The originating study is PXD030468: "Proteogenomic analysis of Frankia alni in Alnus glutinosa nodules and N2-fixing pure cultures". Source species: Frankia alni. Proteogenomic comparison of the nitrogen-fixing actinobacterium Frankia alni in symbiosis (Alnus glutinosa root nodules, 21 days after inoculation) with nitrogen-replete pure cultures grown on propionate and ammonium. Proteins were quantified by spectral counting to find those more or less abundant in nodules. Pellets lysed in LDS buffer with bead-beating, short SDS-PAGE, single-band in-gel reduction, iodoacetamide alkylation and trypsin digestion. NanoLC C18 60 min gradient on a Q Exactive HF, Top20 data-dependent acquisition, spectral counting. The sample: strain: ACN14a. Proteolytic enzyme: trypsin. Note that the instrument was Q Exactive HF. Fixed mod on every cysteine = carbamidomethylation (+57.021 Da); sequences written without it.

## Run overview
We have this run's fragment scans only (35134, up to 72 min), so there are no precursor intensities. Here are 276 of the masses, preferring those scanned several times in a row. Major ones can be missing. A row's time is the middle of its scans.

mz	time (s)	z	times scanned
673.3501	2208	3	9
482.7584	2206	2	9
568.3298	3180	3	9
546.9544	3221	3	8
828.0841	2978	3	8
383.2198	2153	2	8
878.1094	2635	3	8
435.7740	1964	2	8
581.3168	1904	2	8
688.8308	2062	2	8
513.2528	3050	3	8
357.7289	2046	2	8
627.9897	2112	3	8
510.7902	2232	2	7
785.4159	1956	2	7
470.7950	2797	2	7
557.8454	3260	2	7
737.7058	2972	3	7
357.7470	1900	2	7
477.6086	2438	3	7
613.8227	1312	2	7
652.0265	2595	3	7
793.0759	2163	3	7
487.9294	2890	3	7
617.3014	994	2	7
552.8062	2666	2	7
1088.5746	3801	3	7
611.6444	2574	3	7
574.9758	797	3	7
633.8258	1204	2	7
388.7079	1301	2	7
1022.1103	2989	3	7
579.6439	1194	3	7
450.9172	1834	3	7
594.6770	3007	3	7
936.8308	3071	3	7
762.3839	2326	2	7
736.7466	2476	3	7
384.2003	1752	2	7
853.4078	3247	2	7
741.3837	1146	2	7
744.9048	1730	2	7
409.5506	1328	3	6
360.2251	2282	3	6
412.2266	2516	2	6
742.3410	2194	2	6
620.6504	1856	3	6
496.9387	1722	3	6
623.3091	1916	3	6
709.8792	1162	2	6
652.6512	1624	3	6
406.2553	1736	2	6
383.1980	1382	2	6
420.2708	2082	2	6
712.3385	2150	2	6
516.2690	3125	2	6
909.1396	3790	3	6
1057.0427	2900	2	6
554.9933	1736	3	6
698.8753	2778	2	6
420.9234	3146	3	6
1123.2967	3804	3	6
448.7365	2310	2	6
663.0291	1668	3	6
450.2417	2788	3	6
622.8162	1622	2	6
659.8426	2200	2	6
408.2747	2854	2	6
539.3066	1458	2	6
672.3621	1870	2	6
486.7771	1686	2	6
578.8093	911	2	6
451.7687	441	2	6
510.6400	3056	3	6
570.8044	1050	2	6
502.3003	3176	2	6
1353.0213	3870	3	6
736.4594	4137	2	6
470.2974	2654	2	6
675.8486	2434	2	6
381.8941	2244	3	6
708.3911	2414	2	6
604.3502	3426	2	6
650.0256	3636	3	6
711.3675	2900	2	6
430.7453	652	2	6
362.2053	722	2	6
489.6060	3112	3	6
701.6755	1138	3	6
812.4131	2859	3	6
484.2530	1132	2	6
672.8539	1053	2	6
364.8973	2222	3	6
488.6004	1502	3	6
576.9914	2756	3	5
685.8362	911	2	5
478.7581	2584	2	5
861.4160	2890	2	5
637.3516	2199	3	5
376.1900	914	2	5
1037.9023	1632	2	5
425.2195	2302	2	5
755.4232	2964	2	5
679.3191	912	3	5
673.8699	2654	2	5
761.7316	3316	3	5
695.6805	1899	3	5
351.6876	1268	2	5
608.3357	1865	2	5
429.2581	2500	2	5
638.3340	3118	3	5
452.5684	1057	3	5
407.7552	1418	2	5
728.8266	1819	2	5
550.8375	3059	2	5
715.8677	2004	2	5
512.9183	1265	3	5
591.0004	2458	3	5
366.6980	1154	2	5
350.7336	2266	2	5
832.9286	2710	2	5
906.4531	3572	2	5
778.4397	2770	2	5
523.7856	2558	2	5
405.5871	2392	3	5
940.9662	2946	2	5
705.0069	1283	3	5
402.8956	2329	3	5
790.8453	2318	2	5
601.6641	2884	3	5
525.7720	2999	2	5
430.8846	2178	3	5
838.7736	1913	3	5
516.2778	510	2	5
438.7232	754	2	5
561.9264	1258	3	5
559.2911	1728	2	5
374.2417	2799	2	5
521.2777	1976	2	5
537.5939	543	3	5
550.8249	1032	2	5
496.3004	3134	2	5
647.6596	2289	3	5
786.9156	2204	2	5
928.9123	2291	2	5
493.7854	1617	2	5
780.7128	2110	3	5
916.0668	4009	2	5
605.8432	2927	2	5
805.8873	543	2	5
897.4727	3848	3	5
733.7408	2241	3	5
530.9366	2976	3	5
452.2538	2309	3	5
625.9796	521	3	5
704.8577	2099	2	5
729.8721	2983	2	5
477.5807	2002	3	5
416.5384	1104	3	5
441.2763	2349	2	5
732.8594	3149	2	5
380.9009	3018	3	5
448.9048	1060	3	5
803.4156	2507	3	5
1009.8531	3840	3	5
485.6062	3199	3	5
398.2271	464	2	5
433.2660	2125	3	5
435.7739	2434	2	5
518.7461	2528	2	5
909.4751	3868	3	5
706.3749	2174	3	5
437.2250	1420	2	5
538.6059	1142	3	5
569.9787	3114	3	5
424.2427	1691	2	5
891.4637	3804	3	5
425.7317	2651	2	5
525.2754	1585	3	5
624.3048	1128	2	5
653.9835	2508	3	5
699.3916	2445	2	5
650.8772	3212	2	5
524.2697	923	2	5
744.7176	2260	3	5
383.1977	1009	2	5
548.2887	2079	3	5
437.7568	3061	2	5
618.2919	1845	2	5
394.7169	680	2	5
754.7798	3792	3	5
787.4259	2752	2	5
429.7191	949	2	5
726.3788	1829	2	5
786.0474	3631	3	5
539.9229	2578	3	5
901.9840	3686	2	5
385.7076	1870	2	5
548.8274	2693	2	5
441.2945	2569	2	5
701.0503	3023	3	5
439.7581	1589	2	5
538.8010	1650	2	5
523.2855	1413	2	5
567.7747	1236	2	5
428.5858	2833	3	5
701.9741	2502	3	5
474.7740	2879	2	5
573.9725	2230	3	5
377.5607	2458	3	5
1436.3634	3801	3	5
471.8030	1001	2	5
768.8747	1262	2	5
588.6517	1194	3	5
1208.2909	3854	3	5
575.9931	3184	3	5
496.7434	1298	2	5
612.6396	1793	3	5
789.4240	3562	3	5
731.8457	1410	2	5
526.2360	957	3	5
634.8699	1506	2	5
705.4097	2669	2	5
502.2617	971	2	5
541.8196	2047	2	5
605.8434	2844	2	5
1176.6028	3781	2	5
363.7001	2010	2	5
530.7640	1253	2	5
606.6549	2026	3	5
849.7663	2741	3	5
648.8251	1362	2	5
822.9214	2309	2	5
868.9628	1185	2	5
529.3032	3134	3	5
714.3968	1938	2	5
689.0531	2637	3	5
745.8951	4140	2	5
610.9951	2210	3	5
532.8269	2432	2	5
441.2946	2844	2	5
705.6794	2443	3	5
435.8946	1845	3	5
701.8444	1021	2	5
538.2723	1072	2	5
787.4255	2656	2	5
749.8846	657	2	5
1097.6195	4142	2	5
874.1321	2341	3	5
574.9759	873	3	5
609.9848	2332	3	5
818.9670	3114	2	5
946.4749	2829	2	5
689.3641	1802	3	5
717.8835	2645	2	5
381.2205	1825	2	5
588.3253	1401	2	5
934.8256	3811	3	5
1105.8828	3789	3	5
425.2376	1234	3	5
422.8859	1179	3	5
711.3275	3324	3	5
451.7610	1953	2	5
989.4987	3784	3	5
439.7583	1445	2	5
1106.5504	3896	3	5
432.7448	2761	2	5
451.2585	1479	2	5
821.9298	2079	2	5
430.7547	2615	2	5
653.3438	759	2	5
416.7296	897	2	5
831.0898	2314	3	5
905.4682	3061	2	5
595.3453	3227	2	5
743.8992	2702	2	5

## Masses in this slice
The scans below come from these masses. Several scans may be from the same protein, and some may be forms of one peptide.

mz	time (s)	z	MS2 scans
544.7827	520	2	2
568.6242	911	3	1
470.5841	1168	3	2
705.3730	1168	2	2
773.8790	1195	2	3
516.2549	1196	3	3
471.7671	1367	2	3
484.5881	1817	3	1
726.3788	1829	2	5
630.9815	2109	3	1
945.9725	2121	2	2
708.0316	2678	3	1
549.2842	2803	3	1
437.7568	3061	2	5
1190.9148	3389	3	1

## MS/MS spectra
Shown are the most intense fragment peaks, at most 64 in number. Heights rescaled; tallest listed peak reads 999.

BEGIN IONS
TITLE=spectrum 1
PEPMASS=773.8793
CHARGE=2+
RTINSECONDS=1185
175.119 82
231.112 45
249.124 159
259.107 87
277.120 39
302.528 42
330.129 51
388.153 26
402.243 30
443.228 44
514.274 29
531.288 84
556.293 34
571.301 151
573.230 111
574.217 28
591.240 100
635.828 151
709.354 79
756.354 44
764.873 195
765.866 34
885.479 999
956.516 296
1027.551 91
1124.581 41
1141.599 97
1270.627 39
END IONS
Match: EFENAAPKEEVQR
Match confidence: confident
From: Nitrogenase molybdenum-iron protein beta chain (nifK, Q0RAV6)
Marked peaks: y1 at 175.119 | y3 at 402.243 | y4 at 531.288 | y7 at 885.479 | y8 at 956.516 | y9 at 1027.551 | y9++ at 514.274 | y10 at 1141.599 | y10++ at 571.301 | y11 at 1270.627 | y11++ at 635.828 | y12++ at 709.354 | b2 at 277.120 | b5 at 591.240 | y10-NH3 at 1124.581 | b2-H2O at 259.107 | b3-H2O at 388.153 | b5-H2O at 573.230 | b5-NH3 at 574.217 | a2 at 249.124 | prec-H2O++ at 764.873

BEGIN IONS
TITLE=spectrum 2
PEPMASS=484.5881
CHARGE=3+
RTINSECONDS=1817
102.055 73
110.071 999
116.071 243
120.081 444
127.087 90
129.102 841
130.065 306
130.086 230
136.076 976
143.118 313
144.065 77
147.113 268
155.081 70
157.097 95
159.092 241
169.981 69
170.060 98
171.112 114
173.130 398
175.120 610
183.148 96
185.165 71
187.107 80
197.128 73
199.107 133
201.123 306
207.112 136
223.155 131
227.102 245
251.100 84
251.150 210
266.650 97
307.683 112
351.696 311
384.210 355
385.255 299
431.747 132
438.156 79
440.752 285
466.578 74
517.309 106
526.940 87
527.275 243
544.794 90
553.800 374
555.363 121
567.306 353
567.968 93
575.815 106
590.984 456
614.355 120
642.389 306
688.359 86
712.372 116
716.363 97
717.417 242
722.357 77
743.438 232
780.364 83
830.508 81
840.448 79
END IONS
Match: (ac)-TTTPEHTSAVPLR
Match confidence: confident
From: Nitrogenase molybdenum-iron protein beta chain (nifK, Q0RAV6)
Marked peaks: y1 at 175.120 | y3 at 385.255 | y5 at 555.363 | y6 at 642.389 | y7 at 743.438 | y8++ at 440.752 | y10++ at 553.800 | b1 at 144.065 | y8-H2O++ at 431.747 | y10-H2O++ at 544.794 | b2-H2O at 227.102 | a1 at 116.071 | imm E at 102.055 | imm H at 110.071

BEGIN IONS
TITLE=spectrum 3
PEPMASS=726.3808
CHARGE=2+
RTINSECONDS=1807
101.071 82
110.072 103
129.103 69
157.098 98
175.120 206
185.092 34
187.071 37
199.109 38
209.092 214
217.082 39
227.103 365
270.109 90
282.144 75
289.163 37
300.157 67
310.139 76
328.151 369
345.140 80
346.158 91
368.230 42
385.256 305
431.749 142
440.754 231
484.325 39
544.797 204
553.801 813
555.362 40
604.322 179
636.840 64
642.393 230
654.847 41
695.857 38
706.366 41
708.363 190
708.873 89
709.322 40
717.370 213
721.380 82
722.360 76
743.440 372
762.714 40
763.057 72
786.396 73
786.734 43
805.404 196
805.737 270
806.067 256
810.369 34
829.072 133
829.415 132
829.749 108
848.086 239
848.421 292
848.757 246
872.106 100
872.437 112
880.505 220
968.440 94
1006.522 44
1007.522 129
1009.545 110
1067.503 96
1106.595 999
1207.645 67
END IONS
The same neutral mass as scan 2, in a different charge state and at about the same time. Shared peaks include scan 2's y1, y3, y5, y6, y7, y8++ and y10++.
Match: (ac)-TTTPEHTSAVPLR
Match confidence: confident
From: Nitrogenase molybdenum-iron protein beta chain (nifK, Q0RAV6)
Marked peaks: y1 at 175.120 | y3 at 385.256 | y4 at 484.325 | y5 at 555.362 | y6 at 642.393 | y7 at 743.440 | y8 at 880.505 | y8++ at 440.754 | y9 at 1009.545 | y10 at 1106.595 | y10++ at 553.801 | y11 at 1207.645 | y11++ at 604.322 | y12++ at 654.847 | b3 at 346.158 | b6 at 709.322 | b7 at 810.369 | b9 at 968.440 | b10 at 1067.503 | y3-NH3 at 368.230 | y8-H2O++ at 431.749 | y10-H2O++ at 544.797 | b2-H2O at 227.103 | b3-H2O at 328.151 | prec-H2O++ at 717.370 | TP internal at 199.109 | TTP-H2O internal at 282.144 | TTP internal at 300.157 | imm H at 110.072

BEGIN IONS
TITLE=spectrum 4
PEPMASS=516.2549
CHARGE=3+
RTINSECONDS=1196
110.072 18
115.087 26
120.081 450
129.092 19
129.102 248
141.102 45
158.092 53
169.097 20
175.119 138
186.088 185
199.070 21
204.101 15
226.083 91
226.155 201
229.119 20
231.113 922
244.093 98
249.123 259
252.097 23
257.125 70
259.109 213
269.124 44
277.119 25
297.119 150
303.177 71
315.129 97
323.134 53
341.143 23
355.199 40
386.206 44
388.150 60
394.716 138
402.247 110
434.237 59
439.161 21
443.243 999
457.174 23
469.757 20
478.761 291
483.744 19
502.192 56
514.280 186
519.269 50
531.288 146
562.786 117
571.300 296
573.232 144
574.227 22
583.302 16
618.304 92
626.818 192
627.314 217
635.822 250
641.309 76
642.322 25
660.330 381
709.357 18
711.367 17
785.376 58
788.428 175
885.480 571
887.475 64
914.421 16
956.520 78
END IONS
Same neutral mass as scan 1, in a different charge state and at about the same time. The peaks in common include that scan's y3, y4, y7, y8, y9++, y10++, y11++ and y12++.
Match: EFENAAPKEEVQR
Match confidence: confident
From: Nitrogenase molybdenum-iron protein beta chain (nifK, Q0RAV6)
Marked peaks: y1 at 175.119 | y2 at 303.177 | y3 at 402.247 | y4 at 531.288 | y5 at 660.330 | y6 at 788.428 | y6++ at 394.716 | y7 at 885.480 | y7++ at 443.243 | y8 at 956.520 | y8++ at 478.761 | y9++ at 514.280 | y10++ at 571.300 | y11++ at 635.822 | y12++ at 709.357 | b2 at 277.119 | y1-NH3 at 158.092 | y5-H2O at 642.322 | y6-NH3++ at 386.206 | y7-H2O++ at 434.237 | y8-H2O++ at 469.757 | y10-NH3++ at 562.786 | y11-H2O++ at 626.818 | y11-NH3++ at 627.314 | b2-H2O at 259.109 | b3-H2O at 388.150 | b4-H2O at 502.192 | b5-H2O at 573.232 | a2 at 249.123 | AP-CO internal at 141.102 | AP internal at 169.097 | NA internal at 186.088 | EN-H2O internal at 226.083 | PK internal at 226.155 | EV internal at 229.119 | EN internal at 244.093 | NAA internal at 257.125 | ENA-H2O internal at 297.119 | ENA internal at 315.129 | PKE internal at 355.199 | PKEEVQ internal at 711.367 | imm F at 120.081

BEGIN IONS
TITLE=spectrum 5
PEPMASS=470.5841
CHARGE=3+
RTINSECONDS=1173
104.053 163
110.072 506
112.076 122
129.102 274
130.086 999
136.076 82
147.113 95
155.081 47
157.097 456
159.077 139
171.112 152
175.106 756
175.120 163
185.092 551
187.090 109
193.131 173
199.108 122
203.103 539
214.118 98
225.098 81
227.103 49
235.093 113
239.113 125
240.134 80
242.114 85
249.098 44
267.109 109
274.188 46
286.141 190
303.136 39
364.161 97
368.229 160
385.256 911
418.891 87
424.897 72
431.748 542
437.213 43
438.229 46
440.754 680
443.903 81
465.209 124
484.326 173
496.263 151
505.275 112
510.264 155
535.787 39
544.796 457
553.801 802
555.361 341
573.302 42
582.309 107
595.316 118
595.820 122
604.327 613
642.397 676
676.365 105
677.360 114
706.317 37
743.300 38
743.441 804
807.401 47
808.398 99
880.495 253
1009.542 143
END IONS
Relative to scan 2, this peptide measures about 42.01 Da lighter. The peaks in common include that scan's y1, y3, y5, y6, y7, y8++ and y10++.
Match: TTTPEHTSAVPLR
Match confidence: confident
From: Nitrogenase molybdenum-iron protein beta chain (nifK, Q0RAV6)
Marked peaks: y1 at 175.120 | y3 at 385.256 | y3++ at 193.131 | y4 at 484.326 | y5 at 555.361 | y6 at 642.397 | y7 at 743.441 | y8 at 880.495 | y8++ at 440.754 | y9 at 1009.542 | y9++ at 505.275 | y10++ at 553.801 | y11++ at 604.327 | b2 at 203.103 | y3-NH3 at 368.229 | y8-H2O++ at 431.748 | y10-H2O++ at 544.796 | y11-H2O++ at 595.316 | b2-H2O at 185.092 | b3-H2O at 286.141 | a2 at 175.106 | SA internal at 159.077 | AV internal at 171.112 | TP internal at 199.108 | PE internal at 227.103 | HT internal at 239.113 | EH-H2O internal at 249.098 | EH internal at 267.109 | PEH internal at 364.161 | TPEH internal at 465.209 | imm H at 110.072 | y11-H2O++ M+1 at 595.820

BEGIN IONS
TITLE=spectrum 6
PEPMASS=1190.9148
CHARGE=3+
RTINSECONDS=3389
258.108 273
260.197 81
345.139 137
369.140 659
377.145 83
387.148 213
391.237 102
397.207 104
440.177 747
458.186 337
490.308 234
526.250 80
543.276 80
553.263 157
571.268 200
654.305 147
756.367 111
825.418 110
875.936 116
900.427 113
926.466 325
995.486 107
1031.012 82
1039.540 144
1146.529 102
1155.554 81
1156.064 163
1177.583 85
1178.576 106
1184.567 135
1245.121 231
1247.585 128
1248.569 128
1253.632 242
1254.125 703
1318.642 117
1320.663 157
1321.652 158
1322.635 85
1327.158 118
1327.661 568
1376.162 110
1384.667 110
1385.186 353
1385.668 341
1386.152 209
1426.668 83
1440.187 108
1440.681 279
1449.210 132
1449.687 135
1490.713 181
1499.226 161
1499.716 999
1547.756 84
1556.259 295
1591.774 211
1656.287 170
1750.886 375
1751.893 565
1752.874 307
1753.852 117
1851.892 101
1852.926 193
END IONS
Match: EQEAITQ(deam)DFPVSYAHTPSFVGSHITGYDVMLK isolated at M+2
Match confidence: likely
Other candidates: EQEAITQDFPVSYAHTPSFVGSHITGYDVMLK isolated at M+3 [unlikely]
A deamidated peptide is hard to tell from a heavier isotope of the unmodified one.
From: Nitrogenase molybdenum-iron protein beta chain (nifK, Q0RAV6)
Marked peaks for the leading candidate: y2 at 260.197 | y3 at 391.237 | y4 at 490.308 | y7 at 825.418 | y8 at 926.466 | y9 at 1039.540 | y12 at 1320.663 | y16 at 1750.886 | y16++ at 875.936 | y21++ at 1155.554 | y23++ at 1253.632 | y24++ at 1327.158 | y25++ at 1384.667 | y26++ at 1449.210 | y27++ at 1499.716 | y28++ at 1556.259 | y29++ at 1591.774 | y30++ at 1656.287 | b2 at 258.108 | b3 at 387.148 | b4 at 458.186 | b5 at 571.268 | y23-NH3++ at 1245.121 | y24-NH3++ at 1318.642 | y25-NH3++ at 1376.162 | y26-H2O++ at 1440.187 | y26-NH3++ at 1440.681 | y27-H2O++ at 1490.713 | y28-NH3++ at 1547.756 | b3-H2O at 369.140 | b4-H2O at 440.177 | b5-H2O at 553.263 | b6-H2O at 654.305 | a5 at 543.276 | prec-NH3+++ at 1184.567 | y21++ M+1 at 1156.064 | y23++ M+1 at 1254.125 | y24++ M+1 at 1327.661 | y16 M+1 at 1751.893

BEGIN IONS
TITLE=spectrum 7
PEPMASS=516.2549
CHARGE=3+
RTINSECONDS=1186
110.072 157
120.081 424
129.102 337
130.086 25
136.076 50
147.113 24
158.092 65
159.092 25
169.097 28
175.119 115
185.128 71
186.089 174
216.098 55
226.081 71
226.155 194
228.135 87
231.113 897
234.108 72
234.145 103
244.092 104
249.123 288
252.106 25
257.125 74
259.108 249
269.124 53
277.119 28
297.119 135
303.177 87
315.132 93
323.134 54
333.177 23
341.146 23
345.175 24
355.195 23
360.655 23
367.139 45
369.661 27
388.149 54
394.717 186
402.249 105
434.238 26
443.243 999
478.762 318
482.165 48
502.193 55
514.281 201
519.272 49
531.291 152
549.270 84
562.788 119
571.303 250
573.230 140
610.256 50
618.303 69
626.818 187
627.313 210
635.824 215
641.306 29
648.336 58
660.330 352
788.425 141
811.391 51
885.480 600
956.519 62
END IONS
Same precursor as scan 4 and at about the same time. Shared peaks include scan 4's y6++, y7, y7++, y8, y8++, y9++, y10++ and y11++.
Match: EFENAAPKEEVQR
Match confidence: confident
From: Nitrogenase molybdenum-iron protein beta chain (nifK, Q0RAV6)
Marked peaks: y1 at 175.119 | y2 at 303.177 | y3 at 402.249 | y4 at 531.291 | y5 at 660.330 | y6 at 788.425 | y6++ at 394.717 | y7 at 885.480 | y7++ at 443.243 | y8 at 956.519 | y8++ at 478.762 | y9++ at 514.281 | y10++ at 571.303 | y11++ at 635.824 | b2 at 277.119 | y1-NH3 at 158.092 | y7-H2O++ at 434.238 | y10-NH3++ at 562.788 | y11-H2O++ at 626.818 | y11-NH3++ at 627.313 | b2-H2O at 259.108 | b3-H2O at 388.149 | b4-H2O at 502.193 | b5-H2O at 573.230 | a2 at 249.123 | AP internal at 169.097 | NA internal at 186.089 | EN-CO internal at 216.098 | EN-H2O internal at 226.081 | PK internal at 226.155 | VQ internal at 228.135 | EN internal at 244.092 | NAA internal at 257.125 | ENA-H2O internal at 297.119 | ENA internal at 315.132 | imm F at 120.081

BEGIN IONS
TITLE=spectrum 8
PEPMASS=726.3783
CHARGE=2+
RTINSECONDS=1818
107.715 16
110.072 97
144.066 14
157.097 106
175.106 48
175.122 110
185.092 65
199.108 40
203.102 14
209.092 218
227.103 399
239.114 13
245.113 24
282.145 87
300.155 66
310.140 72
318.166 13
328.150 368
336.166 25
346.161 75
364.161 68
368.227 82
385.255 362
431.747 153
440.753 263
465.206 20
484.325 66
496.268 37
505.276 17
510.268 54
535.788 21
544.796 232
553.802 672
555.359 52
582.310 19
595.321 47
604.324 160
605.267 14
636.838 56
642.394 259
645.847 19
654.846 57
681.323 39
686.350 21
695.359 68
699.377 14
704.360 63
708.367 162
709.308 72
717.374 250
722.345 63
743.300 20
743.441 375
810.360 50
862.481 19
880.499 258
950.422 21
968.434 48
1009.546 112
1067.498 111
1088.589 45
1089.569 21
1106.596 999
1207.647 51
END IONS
Same neutral mass as scan 2, at another charge and at about the same time. Shared peaks include scan 2's b1, y1, y3, y5, y6, y7, y8++ and y10++.
Match: (ac)-TTTPEHTSAVPLR
Match confidence: confident
From: Nitrogenase molybdenum-iron protein beta chain (nifK, Q0RAV6)
Marked peaks: y1 at 175.122 | y3 at 385.255 | y4 at 484.325 | y5 at 555.359 | y6 at 642.394 | y7 at 743.441 | y8 at 880.499 | y8++ at 440.753 | y9 at 1009.546 | y9++ at 505.276 | y10 at 1106.596 | y10++ at 553.802 | y11 at 1207.647 | y11++ at 604.324 | y12++ at 654.846 | b1 at 144.066 | b2 at 245.113 | b3 at 346.161 | b6 at 709.308 | b7 at 810.360 | b9 at 968.434 | b10 at 1067.498 | y3-NH3 at 368.227 | y8-H2O at 862.481 | y8-H2O++ at 431.747 | y9-H2O++ at 496.268 | y10-H2O at 1088.589 | y10-NH3 at 1089.569 | y10-H2O++ at 544.796 | y11-H2O++ at 595.321 | y12-H2O++ at 645.847 | b2-H2O at 227.103 | b3-H2O at 328.150 | b9-H2O at 950.422 | a3 at 318.166 | a6 at 681.323 | prec-H2O++ at 717.374 | TT-CO internal at 175.106 | TT-H2O internal at 185.092 | TP internal at 199.108 | TT internal at 203.102 | HT internal at 239.114 | TTP-H2O internal at 282.145 | TTP internal at 300.155 | PEH internal at 364.161 | TPEH internal at 465.206 | imm H at 110.072

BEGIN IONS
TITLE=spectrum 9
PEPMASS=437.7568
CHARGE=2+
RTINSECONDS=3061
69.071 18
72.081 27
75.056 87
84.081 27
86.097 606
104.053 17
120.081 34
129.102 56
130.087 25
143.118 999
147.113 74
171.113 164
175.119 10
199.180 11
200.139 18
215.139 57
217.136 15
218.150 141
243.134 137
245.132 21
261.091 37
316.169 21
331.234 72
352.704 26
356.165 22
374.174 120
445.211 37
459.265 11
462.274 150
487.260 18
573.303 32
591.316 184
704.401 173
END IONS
Match: GIIEMLAK
Match confidence: confident
From: Nitrogenase molybdenum-iron protein beta chain (nifK, Q0RAV6)
Marked peaks: y1 at 147.113 | y2 at 218.150 | y3 at 331.234 | y4 at 462.274 | y5 at 591.316 | y6 at 704.401 | y6++ at 352.704 | b2 at 171.113 | y1-H2O at 129.102 | y1-NH3 at 130.087 | y2-H2O at 200.139 | y5-H2O at 573.303 | a2 at 143.118 | IE-CO internal at 215.139 | ML-CO internal at 217.136 | IE internal at 243.134 | ML internal at 245.132 | EM internal at 261.091 | MLA internal at 316.169 | IEM-H2O internal at 356.165 | IEM internal at 374.174 | EMLA internal at 445.211 | IIEM internal at 487.260 | imm K-NH3 at 84.081 | imm L/I at 86.097 | imm M at 104.053

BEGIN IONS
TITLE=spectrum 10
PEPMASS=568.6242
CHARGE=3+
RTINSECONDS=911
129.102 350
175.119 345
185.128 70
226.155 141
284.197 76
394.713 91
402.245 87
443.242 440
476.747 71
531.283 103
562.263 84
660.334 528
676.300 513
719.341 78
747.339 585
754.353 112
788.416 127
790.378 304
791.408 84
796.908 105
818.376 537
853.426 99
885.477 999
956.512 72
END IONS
Match: REFENAAPKEEVQR isolated at M+1
Match confidence: confident
From: Nitrogenase molybdenum-iron protein beta chain (nifK, Q0RAV6)
Marked peaks: y1 at 175.119 | y3 at 402.245 | y4 at 531.283 | y5 at 660.334 | y6 at 788.416 | y6++ at 394.713 | y7 at 885.477 | y7++ at 443.242 | y8 at 956.512 | b4 at 562.263 | b5 at 676.300 | b6 at 747.339 | b7 at 818.376 | a6 at 719.341 | a7 at 790.378 | PK internal at 226.155

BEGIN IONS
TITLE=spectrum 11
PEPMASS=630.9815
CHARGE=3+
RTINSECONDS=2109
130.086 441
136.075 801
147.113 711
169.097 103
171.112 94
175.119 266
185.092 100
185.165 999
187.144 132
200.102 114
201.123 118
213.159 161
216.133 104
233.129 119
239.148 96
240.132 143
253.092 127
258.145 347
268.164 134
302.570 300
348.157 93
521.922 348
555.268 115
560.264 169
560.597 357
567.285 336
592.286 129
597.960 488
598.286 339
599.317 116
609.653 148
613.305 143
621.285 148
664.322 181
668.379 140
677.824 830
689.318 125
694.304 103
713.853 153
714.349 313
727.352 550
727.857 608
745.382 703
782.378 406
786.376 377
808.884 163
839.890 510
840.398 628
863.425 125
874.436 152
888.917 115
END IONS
Match: VLDHNDIFRDEVYQK
Match confidence: confident
From: Nitrogenase molybdenum-iron protein beta chain (nifK, Q0RAV6)
Marked peaks: y1 at 147.113 | y9++ at 599.317 | y11++ at 713.853 | y12++ at 782.378 | y12+++ at 521.922 | y13++ at 839.890 | y13+++ at 560.264 | y14+++ at 597.960 | b2 at 213.159 | b4++ at 233.129 | b6 at 694.304 | b10++ at 613.305 | b11++ at 677.824 | b12++ at 727.352 | b13++ at 808.884 | y1-NH3 at 130.086 | y2-NH3 at 258.145 | a2 at 185.165 | DH internal at 253.092 | imm Y at 136.075 | b12++ M+1 at 727.857 | y13++ M+1 at 840.398

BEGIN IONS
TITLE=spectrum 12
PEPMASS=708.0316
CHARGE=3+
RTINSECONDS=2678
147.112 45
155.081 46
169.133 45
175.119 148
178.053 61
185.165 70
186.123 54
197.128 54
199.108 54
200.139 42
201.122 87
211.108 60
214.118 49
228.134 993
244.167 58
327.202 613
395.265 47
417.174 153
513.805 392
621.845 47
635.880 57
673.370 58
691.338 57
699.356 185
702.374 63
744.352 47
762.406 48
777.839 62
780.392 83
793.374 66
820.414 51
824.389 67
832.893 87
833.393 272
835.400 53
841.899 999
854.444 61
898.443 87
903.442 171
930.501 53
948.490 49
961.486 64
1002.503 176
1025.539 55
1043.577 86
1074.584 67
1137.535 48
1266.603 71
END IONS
Match: LNVIPGFDTYVGNHREYK
Match confidence: confident
From: Nitrogenase molybdenum-iron protein beta chain (nifK, Q0RAV6)
Marked peaks: y1 at 147.112 | y7 at 903.442 | y8 at 1002.503 | y13++ at 793.374 | y14++ at 841.899 | y15++ at 898.443 | b2 at 228.134 | b3 at 327.202 | y14-H2O++ at 832.893 | y14-NH3++ at 833.393 | b2-NH3 at 211.108 | a2 at 200.139 | PG internal at 155.081 | NV-CO internal at 186.123 | NV internal at 214.118 | PGFD internal at 417.174

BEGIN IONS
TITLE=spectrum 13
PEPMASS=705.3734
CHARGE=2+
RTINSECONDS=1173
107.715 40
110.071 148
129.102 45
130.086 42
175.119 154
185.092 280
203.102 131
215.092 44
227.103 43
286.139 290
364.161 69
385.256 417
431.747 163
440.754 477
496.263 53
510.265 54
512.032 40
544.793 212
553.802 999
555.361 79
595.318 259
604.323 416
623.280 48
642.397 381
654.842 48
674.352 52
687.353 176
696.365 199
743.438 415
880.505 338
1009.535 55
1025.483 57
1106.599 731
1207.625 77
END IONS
The same neutral mass as scan 5, at another charge and at about the same time. Recurring here: scan 5's y5, y6, y7, y8, y8++, y9, y10++ and y11++.
Match: TTTPEHTSAVPLR
Match confidence: confident
From: Nitrogenase molybdenum-iron protein beta chain (nifK, Q0RAV6)
Marked peaks: y1 at 175.119 | y3 at 385.256 | y5 at 555.361 | y6 at 642.397 | y7 at 743.438 | y8 at 880.505 | y8++ at 440.754 | y9 at 1009.535 | y10 at 1106.599 | y10++ at 553.802 | y11 at 1207.625 | y11++ at 604.323 | y12++ at 654.842 | b2 at 203.102 | b10 at 1025.483 | y8-H2O++ at 431.747 | y9-H2O++ at 496.263 | y10-H2O++ at 544.793 | y11-H2O++ at 595.318 | b2-H2O at 185.092 | b3-H2O at 286.139 | prec-H2O++ at 696.365 | PE internal at 227.103 | PEH internal at 364.161 | PEHTSA internal at 623.280 | imm H at 110.071

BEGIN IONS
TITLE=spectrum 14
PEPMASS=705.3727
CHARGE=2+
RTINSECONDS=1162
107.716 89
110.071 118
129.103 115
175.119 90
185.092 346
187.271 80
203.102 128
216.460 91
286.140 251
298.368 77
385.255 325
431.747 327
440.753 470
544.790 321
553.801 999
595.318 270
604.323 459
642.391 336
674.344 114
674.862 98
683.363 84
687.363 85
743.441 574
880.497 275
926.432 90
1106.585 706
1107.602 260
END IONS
The same neutral mass as scan 5, in a different charge state and at about the same time. The peaks in common include scan 5's y1, y3, y6, y7, y8, y8++, y10++ and y11++.
Match: TTTPEHTSAVPLR
Match confidence: confident
From: Nitrogenase molybdenum-iron protein beta chain (nifK, Q0RAV6)
Marked peaks: y1 at 175.119 | y3 at 385.255 | y6 at 642.391 | y7 at 743.441 | y8 at 880.497 | y8++ at 440.753 | y10 at 1106.585 | y10++ at 553.801 | y11++ at 604.323 | b2 at 203.102 | y8-H2O++ at 431.747 | y10-H2O++ at 544.790 | y11-H2O++ at 595.318 | b2-H2O at 185.092 | b3-H2O at 286.140 | imm H at 110.071

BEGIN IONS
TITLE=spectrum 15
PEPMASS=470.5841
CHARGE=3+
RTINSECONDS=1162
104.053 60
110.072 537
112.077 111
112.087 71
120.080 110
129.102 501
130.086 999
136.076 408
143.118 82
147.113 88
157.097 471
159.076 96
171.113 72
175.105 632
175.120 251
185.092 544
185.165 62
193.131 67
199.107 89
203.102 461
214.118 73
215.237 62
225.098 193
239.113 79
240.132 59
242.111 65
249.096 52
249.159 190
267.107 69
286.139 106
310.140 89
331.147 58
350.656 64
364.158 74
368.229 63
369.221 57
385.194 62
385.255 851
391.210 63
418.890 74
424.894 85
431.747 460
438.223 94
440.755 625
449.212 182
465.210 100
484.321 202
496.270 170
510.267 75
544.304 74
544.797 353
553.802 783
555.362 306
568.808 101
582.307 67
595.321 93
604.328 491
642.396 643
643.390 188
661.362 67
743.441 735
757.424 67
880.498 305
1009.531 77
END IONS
Same precursor as scan 5 and at about the same time. Shared peaks include scan 5's y5, y6, y7, y8, y8++, y9, y10++ and y11++.
Match: TTTPEHTSAVPLR
Match confidence: confident
From: Nitrogenase molybdenum-iron protein beta chain (nifK, Q0RAV6)
Marked peaks: y1 at 175.120 | y3 at 385.255 | y3++ at 193.131 | y4 at 484.321 | y5 at 555.362 | y6 at 642.396 | y7 at 743.441 | y8 at 880.498 | y8++ at 440.755 | y9 at 1009.531 | y10++ at 553.802 | y11++ at 604.328 | b2 at 203.102 | y3-NH3 at 368.229 | y8-H2O++ at 431.747 | y9-H2O++ at 496.270 | y10-H2O++ at 544.797 | y11-H2O++ at 595.321 | b2-H2O at 185.092 | b3-H2O at 286.139 | a2 at 175.105 | AV-CO internal at 143.118 | SA internal at 159.076 | AV internal at 171.113 | TP internal at 199.107 | HT internal at 239.113 | EH internal at 267.107 | TPEH internal at 465.210 | imm H at 110.072 | imm R-NH3 at 112.087

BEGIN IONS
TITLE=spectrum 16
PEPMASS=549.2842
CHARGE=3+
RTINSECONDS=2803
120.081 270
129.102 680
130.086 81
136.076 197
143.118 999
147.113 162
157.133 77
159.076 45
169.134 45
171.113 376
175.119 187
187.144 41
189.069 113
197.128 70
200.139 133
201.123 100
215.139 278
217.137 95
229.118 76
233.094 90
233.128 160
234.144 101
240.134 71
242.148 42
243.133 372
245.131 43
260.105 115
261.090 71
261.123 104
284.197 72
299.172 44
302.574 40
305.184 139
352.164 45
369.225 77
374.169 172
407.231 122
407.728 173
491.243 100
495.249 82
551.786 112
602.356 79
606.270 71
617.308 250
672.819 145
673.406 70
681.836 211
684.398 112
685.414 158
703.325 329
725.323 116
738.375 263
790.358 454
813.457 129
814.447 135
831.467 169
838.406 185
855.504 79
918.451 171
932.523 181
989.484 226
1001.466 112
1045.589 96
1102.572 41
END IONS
Compared with scan 9, this peptide measures about 771.33 Da heavier. Recurring here: that scan's b2 and y1. Moved by the same mass, divided by the ion's charge: that scan's y2 to 989.484 (y10 here), y3 to 1102.572 (y11 here), y6++ to 738.375 (y14++ here).
Match: GIIEMLAKSPDADASK
Match confidence: probable
From: Nitrogenase molybdenum-iron protein beta chain (nifK, Q0RAV6)
Marked peaks: y1 at 147.113 | y2 at 234.144 | y3 at 305.184 | y5 at 491.243 | y6 at 606.270 | y7 at 703.325 | y7++ at 352.164 | y8 at 790.358 | y9 at 918.451 | y10 at 989.484 | y10++ at 495.249 | y11 at 1102.572 | y11++ at 551.786 | y12++ at 617.308 | y13++ at 681.836 | y14++ at 738.375 | b2 at 171.113 | b3 at 284.197 | y1-H2O at 129.102 | y1-NH3 at 130.086 | y13-H2O++ at 672.819 | a2 at 143.118 | AS internal at 159.076 | AK internal at 200.139 | IE-CO internal at 215.139 | ML-CO internal at 217.137 | EM-CO internal at 233.094 | IE internal at 243.133 | ML internal at 245.131 | EM internal at 261.090

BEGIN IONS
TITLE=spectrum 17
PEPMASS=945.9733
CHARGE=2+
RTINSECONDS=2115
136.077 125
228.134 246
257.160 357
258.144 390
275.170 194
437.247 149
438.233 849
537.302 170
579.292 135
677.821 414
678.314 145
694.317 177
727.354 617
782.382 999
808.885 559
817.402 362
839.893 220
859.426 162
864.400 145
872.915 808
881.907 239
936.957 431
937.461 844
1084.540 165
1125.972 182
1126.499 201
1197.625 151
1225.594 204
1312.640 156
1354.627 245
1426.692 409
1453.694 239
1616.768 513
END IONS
The same neutral mass as scan 11, in a different charge state and at about the same time. Shared peaks include that scan's b6, b11++, b12++, b13++, y12++ and y13++.
Match: VLDHNDIFRDEVYQK
Match confidence: confident
From: Nitrogenase molybdenum-iron protein beta chain (nifK, Q0RAV6)
Marked peaks: y2 at 275.170 | y3 at 438.233 | y4 at 537.302 | y7 at 937.461 | y8 at 1084.540 | y9 at 1197.625 | y10 at 1312.640 | y11 at 1426.692 | y12++ at 782.382 | y13++ at 839.893 | b5 at 579.292 | b6 at 694.317 | b10 at 1225.594 | b11 at 1354.627 | b11++ at 677.821 | b12 at 1453.694 | b12++ at 727.354 | b13 at 1616.768 | b13++ at 808.885 | b14++ at 872.915 | y2-H2O at 257.160 | y2-NH3 at 258.144 | b14-NH3++ at 864.400 | prec-H2O++ at 936.957 | imm Y at 136.077

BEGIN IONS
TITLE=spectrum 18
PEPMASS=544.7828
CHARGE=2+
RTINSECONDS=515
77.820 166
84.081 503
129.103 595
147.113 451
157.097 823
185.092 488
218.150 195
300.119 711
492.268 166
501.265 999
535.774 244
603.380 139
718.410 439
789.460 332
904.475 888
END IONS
Match: SPDADASKVAK
Match confidence: confident
From: Nitrogenase molybdenum-iron protein beta chain (nifK, Q0RAV6)
Marked peaks: y1 at 147.113 | y2 at 218.150 | y6 at 603.380 | y7 at 718.410 | y8 at 789.460 | y9 at 904.475 | y10++ at 501.265 | b2 at 185.092 | b3 at 300.119 | y1-H2O at 129.103 | y10-H2O++ at 492.268 | a2 at 157.097 | prec-H2O++ at 535.774 | imm K-NH3 at 84.081

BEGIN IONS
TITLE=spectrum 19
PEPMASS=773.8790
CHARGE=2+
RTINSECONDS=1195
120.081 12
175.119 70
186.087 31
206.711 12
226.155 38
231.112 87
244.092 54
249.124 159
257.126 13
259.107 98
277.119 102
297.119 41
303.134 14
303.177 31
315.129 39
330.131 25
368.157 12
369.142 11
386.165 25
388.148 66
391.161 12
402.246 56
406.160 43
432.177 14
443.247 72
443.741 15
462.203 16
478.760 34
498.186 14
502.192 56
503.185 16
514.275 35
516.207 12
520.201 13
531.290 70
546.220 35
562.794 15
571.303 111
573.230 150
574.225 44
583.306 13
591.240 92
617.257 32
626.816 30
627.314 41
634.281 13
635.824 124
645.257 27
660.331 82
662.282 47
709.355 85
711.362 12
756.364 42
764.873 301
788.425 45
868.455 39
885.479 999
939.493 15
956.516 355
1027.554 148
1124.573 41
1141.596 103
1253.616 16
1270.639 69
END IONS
The same neutral mass as scan 4, at another charge and at about the same time. Shared peaks include that scan's y7, y7++, y8, y8++, y9++, y10++, y11++ and y12++.
Match: EFENAAPKEEVQR
Match confidence: confident
From: Nitrogenase molybdenum-iron protein beta chain (nifK, Q0RAV6)
Marked peaks: y1 at 175.119 | y2 at 303.177 | y3 at 402.246 | y4 at 531.290 | y5 at 660.331 | y6 at 788.425 | y7 at 885.479 | y7++ at 443.247 | y8 at 956.516 | y8++ at 478.760 | y9 at 1027.554 | y9++ at 514.275 | y10 at 1141.596 | y10++ at 571.303 | y11 at 1270.639 | y11++ at 635.824 | y12++ at 709.355 | b2 at 277.119 | b3 at 406.160 | b4 at 520.201 | b5 at 591.240 | b6 at 662.282 | y7-NH3 at 868.455 | y8-NH3 at 939.493 | y10-NH3 at 1124.573 | y10-NH3++ at 562.794 | y11-NH3 at 1253.616 | y11-H2O++ at 626.816 | y11-NH3++ at 627.314 | b2-H2O at 259.107 | b3-H2O at 388.148 | b4-H2O at 502.192 | b5-H2O at 573.230 | b6-NH3 at 645.257 | a2 at 249.124 | a6 at 634.281 | prec-H2O++ at 764.873 | NA internal at 186.087 | PK internal at 226.155 | EN internal at 244.092 | NAA internal at 257.126 | ENA-H2O internal at 297.119 | ENA internal at 315.129 | ENAA internal at 386.165 | FEN internal at 391.161 | PKEEV internal at 583.306 | imm F at 120.081

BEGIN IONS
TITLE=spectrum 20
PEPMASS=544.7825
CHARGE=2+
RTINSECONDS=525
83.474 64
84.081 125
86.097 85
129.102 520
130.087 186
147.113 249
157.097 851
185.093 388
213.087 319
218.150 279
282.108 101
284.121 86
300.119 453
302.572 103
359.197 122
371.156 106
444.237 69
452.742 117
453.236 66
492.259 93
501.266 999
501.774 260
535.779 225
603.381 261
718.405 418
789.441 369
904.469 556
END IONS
Same precursor as scan 18 and at about the same time. Recurring here: that scan's b2, b3, y1, y2, y6, y7, y9 and y10++.
Match: SPDADASKVAK
Match confidence: confident
From: Nitrogenase molybdenum-iron protein beta chain (nifK, Q0RAV6)
Marked peaks: y1 at 147.113 | y2 at 218.150 | y6 at 603.381 | y7 at 718.405 | y8 at 789.441 | y9 at 904.469 | y9++ at 452.742 | y10++ at 501.266 | b2 at 185.093 | b3 at 300.119 | b4 at 371.156 | y1-H2O at 129.102 | y1-NH3 at 130.087 | y10-H2O++ at 492.259 | b3-H2O at 282.108 | a2 at 157.097 | prec-H2O++ at 535.779 | PD internal at 213.087 | PDA internal at 284.121 | imm K-NH3 at 84.081

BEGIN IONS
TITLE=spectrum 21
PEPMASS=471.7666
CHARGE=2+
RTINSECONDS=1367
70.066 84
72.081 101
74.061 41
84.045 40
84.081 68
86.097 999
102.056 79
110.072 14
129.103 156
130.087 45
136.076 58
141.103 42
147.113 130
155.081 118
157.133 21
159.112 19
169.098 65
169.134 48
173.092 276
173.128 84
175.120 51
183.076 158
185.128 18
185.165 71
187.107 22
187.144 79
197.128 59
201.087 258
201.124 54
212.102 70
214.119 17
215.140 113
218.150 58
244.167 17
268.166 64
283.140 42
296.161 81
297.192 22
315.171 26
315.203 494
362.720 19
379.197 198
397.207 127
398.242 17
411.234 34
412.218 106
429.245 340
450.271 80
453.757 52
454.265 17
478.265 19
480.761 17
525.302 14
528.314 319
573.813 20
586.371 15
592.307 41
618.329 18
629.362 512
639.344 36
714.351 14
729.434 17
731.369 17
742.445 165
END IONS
Match: EALTVNPAK
Match confidence: confident
From: Nitrogenase molybdenum-iron protein beta chain (nifK, Q0RAV6)
Marked peaks: y1 at 147.113 | y2 at 218.150 | y3 at 315.203 | y4 at 429.245 | y5 at 528.314 | y6 at 629.362 | y7 at 742.445 | b2 at 201.087 | y1-H2O at 129.103 | y1-NH3 at 130.087 | y2-NH3 at 201.124 | y3-H2O at 297.192 | y4-H2O at 411.234 | y4-NH3 at 412.218 | y7-H2O++ at 362.720 | y8-H2O++ at 398.242 | b2-H2O at 183.076 | b3-H2O at 296.161 | b4-H2O at 397.207 | a1 at 102.056 | a2 at 173.092 | PA-CO internal at 141.103 | AL-CO internal at 157.133 | PA internal at 169.098 | AL internal at 185.128 | LT-CO internal at 187.144 | LT-H2O internal at 197.128 | NP internal at 212.102 | VN internal at 214.119 | LT internal at 215.140 | NPA internal at 283.140 | imm P at 70.066 | imm V at 72.081 | imm T at 74.061 | imm E-H2O at 84.045 | imm K-NH3 at 84.081 | imm L/I at 86.097

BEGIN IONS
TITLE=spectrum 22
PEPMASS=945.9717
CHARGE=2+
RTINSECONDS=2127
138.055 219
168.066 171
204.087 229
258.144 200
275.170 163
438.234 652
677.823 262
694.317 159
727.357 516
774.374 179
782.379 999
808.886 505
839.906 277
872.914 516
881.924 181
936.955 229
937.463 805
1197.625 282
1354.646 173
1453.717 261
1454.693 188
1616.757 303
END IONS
Same precursor as scan 17 and at about the same time. Shared peaks include that scan's b13++, b14++, y2, y3, y7, y9, y12++ and y13++.
Match: VLDHNDIFRDEVYQK
Match confidence: confident
From: Nitrogenase molybdenum-iron protein beta chain (nifK, Q0RAV6)
Marked peaks: y2 at 275.170 | y3 at 438.234 | y7 at 937.463 | y9 at 1197.625 | y12++ at 782.379 | y13++ at 839.906 | b6 at 694.317 | b11 at 1354.646 | b11++ at 677.823 | b12 at 1453.717 | b12++ at 727.357 | b13 at 1616.757 | b13++ at 808.886 | b14++ at 872.914 | y2-NH3 at 258.144 | prec-H2O++ at 936.955

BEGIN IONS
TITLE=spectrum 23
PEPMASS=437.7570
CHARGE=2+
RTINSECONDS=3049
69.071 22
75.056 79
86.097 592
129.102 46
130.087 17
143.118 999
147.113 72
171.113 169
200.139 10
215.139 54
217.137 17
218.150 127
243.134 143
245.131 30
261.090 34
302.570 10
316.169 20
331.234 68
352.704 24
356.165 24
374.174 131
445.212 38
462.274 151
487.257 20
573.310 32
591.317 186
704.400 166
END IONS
Same precursor as scan 9 and at about the same time. The peaks in common include scan 9's b2, y1, y2, y3, y4, y5, y6 and y6++.
Match: GIIEMLAK
Match confidence: confident
From: Nitrogenase molybdenum-iron protein beta chain (nifK, Q0RAV6)
Marked peaks: y1 at 147.113 | y2 at 218.150 | y3 at 331.234 | y4 at 462.274 | y5 at 591.317 | y6 at 704.400 | y6++ at 352.704 | b2 at 171.113 | y1-H2O at 129.102 | y1-NH3 at 130.087 | y2-H2O at 200.139 | y5-H2O at 573.310 | a2 at 143.118 | IE-CO internal at 215.139 | ML-CO internal at 217.137 | IE internal at 243.134 | ML internal at 245.131 | EM internal at 261.090 | MLA internal at 316.169 | IEM-H2O internal at 356.165 | IEM internal at 374.174 | EMLA internal at 445.212 | IIEM internal at 487.257 | imm L/I at 86.097

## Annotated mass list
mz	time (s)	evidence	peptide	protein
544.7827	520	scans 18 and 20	SPDADASKVAK	nifK
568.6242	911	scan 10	REFENAAPKEEVQR isolated at M+1	nifK
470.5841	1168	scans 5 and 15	TTTPEHTSAVPLR	nifK
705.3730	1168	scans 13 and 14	TTTPEHTSAVPLR	nifK
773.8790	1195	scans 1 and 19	EFENAAPKEEVQR	nifK
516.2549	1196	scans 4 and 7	EFENAAPKEEVQR	nifK
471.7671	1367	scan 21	EALTVNPAK	nifK
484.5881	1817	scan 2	(ac)-TTTPEHTSAVPLR	nifK
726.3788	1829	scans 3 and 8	(ac)-TTTPEHTSAVPLR	nifK
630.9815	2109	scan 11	VLDHNDIFRDEVYQK	nifK
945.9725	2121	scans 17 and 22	VLDHNDIFRDEVYQK	nifK
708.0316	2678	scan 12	LNVIPGFDTYVGNHREYK	nifK
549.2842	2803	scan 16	GIIEMLAKSPDADASK	nifK
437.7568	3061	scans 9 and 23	GIIEMLAK	nifK
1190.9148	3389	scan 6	EQEAITQ(deam)DFPVSYAHTPSFVGSHITGYDVMLK isolated at M+2 (uncertain)	nifK

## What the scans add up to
- Scans 1, 2, 3, 4, 5, 6, 7, 8, 9, 10, 11, 12, 13, 14, 15, 16, 17, 18, 19, 20, 21, 22 and 23: 10 peptides of Nitrogenase molybdenum-iron protein beta chain (nifK, Q0RAV6). These scans cover residues 2-29, 35-48, 66-74, 177-227 and 233-250 of its 520 residues.